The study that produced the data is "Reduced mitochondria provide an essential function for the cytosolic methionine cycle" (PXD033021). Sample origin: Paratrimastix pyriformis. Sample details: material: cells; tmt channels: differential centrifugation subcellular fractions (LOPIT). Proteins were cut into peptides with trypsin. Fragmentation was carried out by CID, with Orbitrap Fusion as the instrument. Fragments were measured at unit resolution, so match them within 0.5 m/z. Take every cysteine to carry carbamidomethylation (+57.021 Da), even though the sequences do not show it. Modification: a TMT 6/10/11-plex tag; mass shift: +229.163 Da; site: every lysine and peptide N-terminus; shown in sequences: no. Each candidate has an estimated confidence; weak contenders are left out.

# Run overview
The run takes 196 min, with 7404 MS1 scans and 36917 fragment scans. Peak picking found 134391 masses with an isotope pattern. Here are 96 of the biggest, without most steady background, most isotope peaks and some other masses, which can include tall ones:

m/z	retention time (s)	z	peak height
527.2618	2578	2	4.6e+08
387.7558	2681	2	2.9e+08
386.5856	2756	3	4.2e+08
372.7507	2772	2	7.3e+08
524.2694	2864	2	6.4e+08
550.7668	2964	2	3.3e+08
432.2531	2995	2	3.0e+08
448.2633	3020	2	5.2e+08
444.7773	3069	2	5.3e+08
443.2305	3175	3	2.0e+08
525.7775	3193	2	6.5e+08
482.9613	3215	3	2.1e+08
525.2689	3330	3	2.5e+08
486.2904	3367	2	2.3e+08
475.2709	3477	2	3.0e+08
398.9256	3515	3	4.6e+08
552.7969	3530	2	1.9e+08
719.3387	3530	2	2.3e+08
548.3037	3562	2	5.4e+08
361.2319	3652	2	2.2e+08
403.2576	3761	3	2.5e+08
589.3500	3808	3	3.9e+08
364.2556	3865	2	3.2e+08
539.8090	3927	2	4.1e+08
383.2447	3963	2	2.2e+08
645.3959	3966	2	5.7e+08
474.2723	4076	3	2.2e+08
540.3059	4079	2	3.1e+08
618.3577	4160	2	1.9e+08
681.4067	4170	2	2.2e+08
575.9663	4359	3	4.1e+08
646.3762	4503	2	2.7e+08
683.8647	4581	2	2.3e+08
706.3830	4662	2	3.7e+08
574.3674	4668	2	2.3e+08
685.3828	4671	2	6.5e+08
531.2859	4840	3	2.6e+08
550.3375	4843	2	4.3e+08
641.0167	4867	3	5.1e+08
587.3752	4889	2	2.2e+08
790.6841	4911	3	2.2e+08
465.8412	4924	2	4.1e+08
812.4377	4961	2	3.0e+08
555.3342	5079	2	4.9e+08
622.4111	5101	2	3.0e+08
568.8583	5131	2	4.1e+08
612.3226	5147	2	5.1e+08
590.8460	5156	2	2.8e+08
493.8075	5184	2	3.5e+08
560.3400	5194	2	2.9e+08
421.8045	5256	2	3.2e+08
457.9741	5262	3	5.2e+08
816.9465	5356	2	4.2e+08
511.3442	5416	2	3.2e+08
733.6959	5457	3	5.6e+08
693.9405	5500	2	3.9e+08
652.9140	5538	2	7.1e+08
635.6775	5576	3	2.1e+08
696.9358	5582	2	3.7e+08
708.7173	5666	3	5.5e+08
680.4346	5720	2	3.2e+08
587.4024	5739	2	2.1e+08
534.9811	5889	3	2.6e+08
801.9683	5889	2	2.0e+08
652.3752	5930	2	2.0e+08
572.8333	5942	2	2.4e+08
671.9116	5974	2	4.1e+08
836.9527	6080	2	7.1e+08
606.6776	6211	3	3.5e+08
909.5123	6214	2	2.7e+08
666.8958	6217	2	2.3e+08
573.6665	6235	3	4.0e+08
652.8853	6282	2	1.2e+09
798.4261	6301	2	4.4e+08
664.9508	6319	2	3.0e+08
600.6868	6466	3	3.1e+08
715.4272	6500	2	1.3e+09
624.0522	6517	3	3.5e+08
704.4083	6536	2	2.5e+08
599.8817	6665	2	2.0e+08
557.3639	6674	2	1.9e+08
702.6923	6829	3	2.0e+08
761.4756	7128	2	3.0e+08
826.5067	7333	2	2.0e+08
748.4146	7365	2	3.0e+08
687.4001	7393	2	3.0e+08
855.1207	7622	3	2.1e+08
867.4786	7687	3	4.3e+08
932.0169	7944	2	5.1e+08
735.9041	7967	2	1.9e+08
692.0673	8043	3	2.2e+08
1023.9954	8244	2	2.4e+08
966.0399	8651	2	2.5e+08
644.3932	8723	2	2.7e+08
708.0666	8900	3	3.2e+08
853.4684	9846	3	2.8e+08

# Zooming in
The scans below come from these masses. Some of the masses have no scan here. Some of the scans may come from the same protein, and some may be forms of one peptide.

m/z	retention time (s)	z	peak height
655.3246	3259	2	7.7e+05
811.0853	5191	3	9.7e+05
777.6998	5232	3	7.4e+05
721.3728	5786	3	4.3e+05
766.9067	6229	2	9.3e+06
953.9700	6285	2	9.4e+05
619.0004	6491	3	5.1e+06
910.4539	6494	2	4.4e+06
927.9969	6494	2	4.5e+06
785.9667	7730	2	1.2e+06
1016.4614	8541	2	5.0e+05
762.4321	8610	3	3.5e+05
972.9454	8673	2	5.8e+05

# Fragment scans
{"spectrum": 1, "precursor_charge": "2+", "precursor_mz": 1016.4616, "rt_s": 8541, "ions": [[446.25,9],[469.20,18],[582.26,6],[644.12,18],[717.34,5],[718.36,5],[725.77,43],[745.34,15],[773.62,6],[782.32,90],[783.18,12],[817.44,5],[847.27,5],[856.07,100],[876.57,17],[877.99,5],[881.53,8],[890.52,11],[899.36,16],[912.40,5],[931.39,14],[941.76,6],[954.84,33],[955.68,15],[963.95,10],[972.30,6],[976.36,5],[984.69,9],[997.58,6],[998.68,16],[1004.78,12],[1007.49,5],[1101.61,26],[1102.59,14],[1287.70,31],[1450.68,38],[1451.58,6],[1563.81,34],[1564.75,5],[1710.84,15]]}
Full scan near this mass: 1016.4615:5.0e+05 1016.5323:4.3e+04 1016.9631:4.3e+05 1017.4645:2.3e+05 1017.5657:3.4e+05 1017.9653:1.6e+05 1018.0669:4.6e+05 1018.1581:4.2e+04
First choice: TDPNNSNEWYLFSES
Probability: 0.99
Peak annotations: 446.25 [b2]; 469.20 [y4]; 582.26 [y5]; 745.34 [y6]; 931.39 [y7]; 1007.49 [prec-H2O^2]; 1101.61 [b8]; 1102.59 [b8 13C]; 1287.70 [b9]; 1450.68 [b10]; 1451.58 [b10 13C]; 1563.81 [b11]; 1564.75 [b11 13C]; 1710.84 [b12]

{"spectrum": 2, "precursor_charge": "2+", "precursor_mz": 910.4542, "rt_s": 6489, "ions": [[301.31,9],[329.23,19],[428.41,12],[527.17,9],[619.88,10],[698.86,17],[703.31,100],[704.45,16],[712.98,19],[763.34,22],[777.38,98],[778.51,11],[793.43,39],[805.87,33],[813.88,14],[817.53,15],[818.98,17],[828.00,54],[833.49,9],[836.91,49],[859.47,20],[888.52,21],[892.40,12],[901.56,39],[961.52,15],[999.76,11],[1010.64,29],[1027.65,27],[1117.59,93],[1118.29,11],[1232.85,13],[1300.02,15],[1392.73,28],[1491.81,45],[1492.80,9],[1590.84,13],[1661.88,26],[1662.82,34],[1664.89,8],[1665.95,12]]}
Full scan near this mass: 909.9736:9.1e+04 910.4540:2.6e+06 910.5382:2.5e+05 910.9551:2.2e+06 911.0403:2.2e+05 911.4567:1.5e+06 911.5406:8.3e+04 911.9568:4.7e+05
First choice: VVCDRPAPGGWETF
Probability: 0.99
Peak annotations: 301.31 [a1]; 329.23 [b1]; 428.41 [b2]; 619.88 [b10^2]; 703.31 [b4]; 704.45 [b4 13C]; 712.98 [b11^2]; 777.38 [b12^2]; 793.43 [y7]; 828.00 [b13^2]; 859.47 [b5]; 901.56 [prec-H2O^2]; 961.52 [y9]; 1010.64 [b7-NH3]; 1027.65 [b7]; 1117.59 [y10]; 1232.85 [y11]; 1392.73 [y12]; 1491.81 [y13]; 1492.80 [y13 13C]

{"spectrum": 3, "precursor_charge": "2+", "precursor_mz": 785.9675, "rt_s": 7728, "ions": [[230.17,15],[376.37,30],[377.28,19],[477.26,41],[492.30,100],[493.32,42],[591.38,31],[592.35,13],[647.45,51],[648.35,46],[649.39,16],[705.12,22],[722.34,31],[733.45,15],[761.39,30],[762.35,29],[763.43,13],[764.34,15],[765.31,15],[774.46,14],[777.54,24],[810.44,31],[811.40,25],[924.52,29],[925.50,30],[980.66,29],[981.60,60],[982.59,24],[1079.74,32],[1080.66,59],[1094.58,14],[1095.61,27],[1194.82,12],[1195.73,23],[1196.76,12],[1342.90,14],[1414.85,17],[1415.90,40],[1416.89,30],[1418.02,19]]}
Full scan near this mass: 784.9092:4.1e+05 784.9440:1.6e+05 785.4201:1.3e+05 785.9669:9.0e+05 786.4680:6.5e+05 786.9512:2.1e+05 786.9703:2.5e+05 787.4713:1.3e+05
First choice: FDVGLYGITK
Probability: 0.99
Peak annotations: 376.37 [y1]; 377.28 [b1]; 477.26 [y2]; 492.30 [b2]; 493.32 [b2 13C]; 591.38 [b3]; 592.35 [b3 13C]; 647.45 [y4]; 733.45 [a5]; 761.39 [b5]; 810.44 [y5]; 924.52 [b6]; 980.66 [y7]; 981.60 [b7]; 982.59 [b7 13C]; 1079.74 [y8]; 1094.58 [b8]; 1194.82 [y9]; 1195.73 [b9]; 1196.76 [b9 13C]

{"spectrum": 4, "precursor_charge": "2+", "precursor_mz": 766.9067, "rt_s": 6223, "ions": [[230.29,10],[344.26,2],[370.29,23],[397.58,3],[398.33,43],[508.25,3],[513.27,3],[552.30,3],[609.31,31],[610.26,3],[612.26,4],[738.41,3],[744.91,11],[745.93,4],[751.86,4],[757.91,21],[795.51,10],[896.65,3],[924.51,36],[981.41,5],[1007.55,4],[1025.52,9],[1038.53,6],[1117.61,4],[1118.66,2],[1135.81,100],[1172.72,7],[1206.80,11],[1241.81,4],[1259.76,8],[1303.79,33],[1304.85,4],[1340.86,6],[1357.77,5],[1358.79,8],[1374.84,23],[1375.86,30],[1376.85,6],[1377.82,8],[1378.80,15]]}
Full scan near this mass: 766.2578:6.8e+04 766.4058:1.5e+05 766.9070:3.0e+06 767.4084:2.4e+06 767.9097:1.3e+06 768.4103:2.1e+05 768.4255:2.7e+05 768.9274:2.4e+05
First choice: PAPGGWETFSVR
Probability: 0.99
Peak annotations: 344.26 [y3-NH3]; 370.29 [a2]; 398.33 [b2]; 508.25 [y4]; 552.30 [b4]; 609.31 [y5 or b5]; 738.41 [y6]; 757.91 [prec-H2O^2]; 795.51 [b6]; 896.65 [a7]; 924.51 [y7]; 981.41 [y8]; 1007.55 [b8-H2O]; 1025.52 [b8]; 1038.53 [y9]; 1117.61 [y10-H2O]; 1135.81 [y10]; 1172.72 [b9]; 1206.80 [y11]; 1241.81 [b10-H2O]; 1259.76 [b10]; 1340.86 [b11-H2O]; 1358.79 [b11]

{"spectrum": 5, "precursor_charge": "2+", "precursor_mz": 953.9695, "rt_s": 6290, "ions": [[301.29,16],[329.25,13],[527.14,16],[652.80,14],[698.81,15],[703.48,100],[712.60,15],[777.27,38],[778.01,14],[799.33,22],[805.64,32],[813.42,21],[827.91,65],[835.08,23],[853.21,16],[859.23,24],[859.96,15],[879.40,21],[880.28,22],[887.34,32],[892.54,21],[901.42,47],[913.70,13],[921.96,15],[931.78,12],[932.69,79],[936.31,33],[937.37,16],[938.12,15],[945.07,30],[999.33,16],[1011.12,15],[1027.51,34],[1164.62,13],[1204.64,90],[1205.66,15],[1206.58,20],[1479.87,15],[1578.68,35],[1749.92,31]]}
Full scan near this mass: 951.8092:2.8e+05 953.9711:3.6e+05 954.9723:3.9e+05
Against scan 2, the neutral mass is about 87.03 Da heavier. The peaks in common include that scan's b1, b4, b5, b7, b12^2 and b13^2. Moved by the same mass: that scan's y7 to 880.28 (y8 here), y10 to 1204.64 (y11 here), y12 to 1479.87 (y13 here), y13 to 1578.68 (y14 here).
First choice: VVCDRPAPGGWETFS
Probability: 0.99
Peak annotations: 301.29 [a1]; 329.25 [b1]; 703.48 [b4]; 777.27 [b12^2]; 827.91 [b13^2]; 859.23 [b5]; 880.28 [y8]; 901.42 [b14^2]; 945.07 [prec-H2O^2]; 1027.51 [b7]; 1164.62 [b9-NH3]; 1204.64 [y11]; 1205.66 [y11 13C]; 1479.87 [y13]; 1578.68 [y14]

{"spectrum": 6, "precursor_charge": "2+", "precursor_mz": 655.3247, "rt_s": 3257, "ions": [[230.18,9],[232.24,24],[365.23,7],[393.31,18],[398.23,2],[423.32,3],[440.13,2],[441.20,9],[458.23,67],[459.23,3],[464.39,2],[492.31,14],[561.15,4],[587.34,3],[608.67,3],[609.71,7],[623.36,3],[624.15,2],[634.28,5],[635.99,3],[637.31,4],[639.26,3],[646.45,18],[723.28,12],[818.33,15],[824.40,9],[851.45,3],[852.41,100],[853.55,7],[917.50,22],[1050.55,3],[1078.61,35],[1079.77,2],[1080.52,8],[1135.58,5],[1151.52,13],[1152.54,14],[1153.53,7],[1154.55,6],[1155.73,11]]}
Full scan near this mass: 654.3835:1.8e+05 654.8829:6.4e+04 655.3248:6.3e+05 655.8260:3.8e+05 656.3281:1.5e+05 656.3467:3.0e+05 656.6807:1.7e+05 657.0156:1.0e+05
First choice: YVCAEPEGR
Probability: 0.99
Peak annotations: 232.24 [y2]; 365.23 [a1]; 393.31 [b1]; 441.20 [y4-NH3]; 458.23 [y4]; 464.39 [a2]; 492.31 [b2]; 587.34 [y5]; 634.28 [b3-H2O]; 646.45 [prec-H2O^2]; 723.28 [b4]; 818.33 [y7]; 824.40 [a5]; 852.41 [b5]; 853.55 [b5 13C]; 917.50 [y8]; 1050.55 [a7]; 1078.61 [b7]; 1079.77 [b7 13C]; 1135.58 [b8]

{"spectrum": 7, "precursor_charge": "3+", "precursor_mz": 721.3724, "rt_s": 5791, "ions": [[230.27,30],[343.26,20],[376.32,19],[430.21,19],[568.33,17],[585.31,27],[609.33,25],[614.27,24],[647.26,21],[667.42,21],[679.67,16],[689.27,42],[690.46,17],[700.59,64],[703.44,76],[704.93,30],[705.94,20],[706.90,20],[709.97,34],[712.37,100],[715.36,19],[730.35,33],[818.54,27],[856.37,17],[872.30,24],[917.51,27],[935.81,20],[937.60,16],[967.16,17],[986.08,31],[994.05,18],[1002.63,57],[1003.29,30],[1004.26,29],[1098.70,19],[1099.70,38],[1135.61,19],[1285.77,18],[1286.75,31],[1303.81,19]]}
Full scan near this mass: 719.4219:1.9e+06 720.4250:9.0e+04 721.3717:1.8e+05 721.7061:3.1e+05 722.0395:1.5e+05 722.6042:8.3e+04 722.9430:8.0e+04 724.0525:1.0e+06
Against scan 2, this peptide measures about 342.20 Da heavier. Shared peaks include scan 2's b4. Moved by the same mass: scan 2's y7 to 1135.61 (y10 here), y9 to 1303.81 (y12 here).
First choice: VVCDRPAPGGWETFSVR
Probability: 0.90
Peak annotations: 343.26 [y3-H2O]; 430.21 [b5^2]; 568.33 [y10^2]; 609.33 [y5]; 703.44 [b4]; 715.36 [prec-H2O^3]; 730.35 [y13^2]; 917.51 [y16^2]; 1135.61 [y10]; 1303.81 [y12]

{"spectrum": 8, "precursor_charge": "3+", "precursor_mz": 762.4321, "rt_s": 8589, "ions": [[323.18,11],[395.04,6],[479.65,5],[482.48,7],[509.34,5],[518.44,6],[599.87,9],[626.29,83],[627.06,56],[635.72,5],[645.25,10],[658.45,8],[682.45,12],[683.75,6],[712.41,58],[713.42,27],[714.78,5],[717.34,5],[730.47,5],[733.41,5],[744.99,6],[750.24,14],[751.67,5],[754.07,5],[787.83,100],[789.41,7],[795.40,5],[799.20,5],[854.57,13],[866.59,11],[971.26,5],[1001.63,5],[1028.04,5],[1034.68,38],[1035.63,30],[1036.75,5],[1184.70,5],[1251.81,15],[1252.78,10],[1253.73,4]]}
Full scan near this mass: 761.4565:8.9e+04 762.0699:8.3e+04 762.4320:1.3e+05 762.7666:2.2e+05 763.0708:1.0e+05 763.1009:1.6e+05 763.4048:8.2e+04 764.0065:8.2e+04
First choice: QALGIPPGAPPPWLINMQR
Probability: 0.60
Competing matches: anything else (prob. 0.40)
Peak annotations: 626.29 [y10^2]; 712.41 [b5]; 713.42 [b5 13C]; 787.83 [y14^2]; 1034.68 [b9]; 1035.63 [b9 13C]; 1251.81 [y10]; 1252.78 [y10 13C]

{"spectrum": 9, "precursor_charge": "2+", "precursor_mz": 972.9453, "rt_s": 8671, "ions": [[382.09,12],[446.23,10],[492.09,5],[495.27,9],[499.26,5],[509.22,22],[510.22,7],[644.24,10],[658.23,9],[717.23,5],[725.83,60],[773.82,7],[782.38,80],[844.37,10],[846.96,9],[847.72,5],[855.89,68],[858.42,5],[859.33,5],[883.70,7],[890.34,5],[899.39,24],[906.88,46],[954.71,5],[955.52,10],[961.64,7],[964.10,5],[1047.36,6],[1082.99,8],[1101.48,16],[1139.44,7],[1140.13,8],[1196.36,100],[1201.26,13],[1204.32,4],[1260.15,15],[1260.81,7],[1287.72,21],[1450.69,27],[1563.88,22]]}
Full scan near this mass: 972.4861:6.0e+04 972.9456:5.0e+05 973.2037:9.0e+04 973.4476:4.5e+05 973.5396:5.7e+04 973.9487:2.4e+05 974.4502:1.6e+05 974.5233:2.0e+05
Compared with scan 1, the neutral mass is about 87.03 Da lighter. Recurring here: scan 1's b2, b8, b9, b10 and b11. Shifted by that mass: that scan's y4 to 382.09 (y3 here), y5 to 495.27 (y4 here), y6 to 658.23 (y5 here), y7 to 844.37 (y6 here).
First choice: TDPNNSNEWYLFSE
Probability: 0.90
Peak annotations: 382.09 [y3]; 446.23 [b2]; 495.27 [y4]; 658.23 [y5]; 844.37 [y6]; 858.42 [b6]; 955.52 [b7-NH3 or y7-H2O]; 964.10 [prec-H2O^2]; 1101.48 [b8]; 1287.72 [b9]; 1450.69 [b10]; 1563.88 [b11]

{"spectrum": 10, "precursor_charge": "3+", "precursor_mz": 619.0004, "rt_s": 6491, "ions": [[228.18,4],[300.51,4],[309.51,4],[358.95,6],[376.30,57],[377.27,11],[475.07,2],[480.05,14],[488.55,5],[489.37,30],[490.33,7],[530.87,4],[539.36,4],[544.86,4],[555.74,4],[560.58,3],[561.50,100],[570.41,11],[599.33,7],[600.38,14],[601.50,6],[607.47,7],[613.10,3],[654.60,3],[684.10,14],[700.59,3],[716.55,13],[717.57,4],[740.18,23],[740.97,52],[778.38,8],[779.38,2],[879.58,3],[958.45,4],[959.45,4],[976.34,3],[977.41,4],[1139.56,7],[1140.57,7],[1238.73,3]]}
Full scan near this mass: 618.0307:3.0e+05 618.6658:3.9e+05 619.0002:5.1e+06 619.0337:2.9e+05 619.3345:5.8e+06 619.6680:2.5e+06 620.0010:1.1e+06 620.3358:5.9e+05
First choice: MMN(+0.98)GNPTYVQLK
Probability: 0.90
Peak annotations: 358.95 [y4^2]; 376.30 [y1]; 377.27 [y1 13C]; 480.05 [b7-H2O^2]; 489.37 [y2]; 490.33 [y2 13C]; 539.36 [y7^2]; 561.50 [b8-H2O^2]; 570.41 [b8^2]; 600.38 [y3-NH3]; 601.50 [y3-NH3 13C]; 607.47 [b3]; 613.10 [prec-H2O^3]; 684.10 [b10^2]; 716.55 [y4]; 717.57 [y4 13C]; 740.18 [b11^2]; 778.38 [b5]; 779.38 [b5 13C]; 879.58 [y5]; 958.45 [b7-H2O]; 976.34 [b7]; 1139.56 [b8]; 1238.73 [b9]

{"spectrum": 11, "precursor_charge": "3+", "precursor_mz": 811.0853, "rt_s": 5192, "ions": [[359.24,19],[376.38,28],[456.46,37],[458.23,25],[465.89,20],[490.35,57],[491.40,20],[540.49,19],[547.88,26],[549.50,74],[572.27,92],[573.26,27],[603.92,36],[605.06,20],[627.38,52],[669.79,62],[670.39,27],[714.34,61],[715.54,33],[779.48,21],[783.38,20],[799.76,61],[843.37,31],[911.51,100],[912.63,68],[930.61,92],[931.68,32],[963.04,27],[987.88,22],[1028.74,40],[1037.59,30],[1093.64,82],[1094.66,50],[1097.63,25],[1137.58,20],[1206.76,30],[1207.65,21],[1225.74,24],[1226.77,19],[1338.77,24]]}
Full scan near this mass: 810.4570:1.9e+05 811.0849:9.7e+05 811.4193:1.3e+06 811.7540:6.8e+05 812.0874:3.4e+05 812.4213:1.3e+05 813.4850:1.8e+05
First choice: EVNPNQWQIYSESHNK
Probability: 0.99
Peak annotations: 359.24 [b1]; 376.38 [y1]; 458.23 [b2]; 465.89 [y6^2]; 490.35 [y2]; 491.40 [y2 13C]; 572.27 [b3]; 573.26 [b3 13C]; 603.92 [y8^2]; 627.38 [y3]; 669.79 [b9^2]; 714.34 [y4]; 783.38 [b5]; 843.37 [y5]; 911.51 [b6]; 912.63 [b6 13C]; 930.61 [y6 or y13^2]; 987.88 [y14^2]; 1028.74 [b15^2]; 1093.64 [y7]; 1094.66 [y7 13C]; 1097.63 [b7]; 1206.76 [y8]; 1207.65 [y8 13C]; 1225.74 [b8]; 1226.77 [b8 13C]; 1338.77 [b9]

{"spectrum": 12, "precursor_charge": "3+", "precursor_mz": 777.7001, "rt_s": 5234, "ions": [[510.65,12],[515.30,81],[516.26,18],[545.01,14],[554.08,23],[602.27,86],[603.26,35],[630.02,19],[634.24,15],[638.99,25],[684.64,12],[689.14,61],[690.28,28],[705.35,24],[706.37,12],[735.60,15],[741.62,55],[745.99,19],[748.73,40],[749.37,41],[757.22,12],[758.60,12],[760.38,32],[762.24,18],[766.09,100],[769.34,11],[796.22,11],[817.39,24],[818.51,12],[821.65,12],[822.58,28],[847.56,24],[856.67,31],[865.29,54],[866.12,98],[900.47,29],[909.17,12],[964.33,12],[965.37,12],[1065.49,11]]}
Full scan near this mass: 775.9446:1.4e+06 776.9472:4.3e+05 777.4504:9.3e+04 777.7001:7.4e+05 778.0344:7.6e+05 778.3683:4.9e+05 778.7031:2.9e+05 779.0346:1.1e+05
First choice: YLQAAADGSCTFQSSPNER
Probability: 0.99
Peak annotations: 515.30 [y4]; 516.26 [y4 13C]; 545.01 [b9-H2O^2]; 554.08 [b9^2]; 602.27 [y5]; 603.26 [y5 13C]; 634.24 [b3 or b10^2]; 684.64 [b11^2]; 689.14 [y6]; 690.28 [y6 13C]; 705.35 [b4]; 706.37 [b4 13C]; 817.39 [y7]; 818.51 [y7 13C]; 847.56 [b6]; 856.67 [b14-H2O^2]; 865.29 [b14^2]; 909.17 [b15^2]; 964.33 [y8]; 1065.49 [y9]

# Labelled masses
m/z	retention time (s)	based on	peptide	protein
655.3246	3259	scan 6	YVCAEPEGR	Fascin-like domain-containing protein (A0ABQ8UF56)
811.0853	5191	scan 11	EVNPNQWQIYSESHNK	Fascin-like domain-containing protein (A0ABQ8UF56)
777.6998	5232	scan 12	YLQAAADGSCTFQSSPNER	Fascin-like domain-containing protein (A0ABQ8UF56)
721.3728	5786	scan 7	VVCDRPAPGGWETFSVR	Fascin-like domain-containing protein (A0ABQ8UF56)
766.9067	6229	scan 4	PAPGGWETFSVR	Fascin-like domain-containing protein (A0ABQ8UF56)
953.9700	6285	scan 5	VVCDRPAPGGWETFS	Fascin-like domain-containing protein (A0ABQ8UF56)
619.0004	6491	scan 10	MMN(+0.98)GNPTYVQLK	Fascin-like domain-containing protein (A0ABQ8UF56)
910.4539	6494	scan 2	VVCDRPAPGGWETF	Fascin-like domain-containing protein (A0ABQ8UF56)
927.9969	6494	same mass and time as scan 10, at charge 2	MMN(+0.98)GNPTYVQLK	Fascin-like domain-containing protein (A0ABQ8UF56)
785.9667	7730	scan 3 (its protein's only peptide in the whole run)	FDVGLYGITK	General stress protein FMN-binding split barrel domain-containing protein (A0ABQ8UKS6) (rests on one peptide)
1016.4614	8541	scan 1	TDPNNSNEWYLFSES	Fascin-like domain-containing protein (A0ABQ8UF56)
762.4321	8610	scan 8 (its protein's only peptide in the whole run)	QALGIPPGAPPPWLINMQR (uncertain)	Splicing factor 3B subunit 2 (A0ABQ8UMZ3), if the peptide is right (rests on one peptide)
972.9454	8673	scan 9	TDPNNSNEWYLFSE	Fascin-like domain-containing protein (A0ABQ8UF56)

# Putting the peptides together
- Scans 1, 2, 4, 5, 6, 7, 9, 10, 11 and 12: 10 peptides of Fascin-like domain-containing protein (PAPYR_8497, A0ABQ8UF56). These scans cover residues 78-89, 266-300, 322-330 and 391-422 of its 493 residues.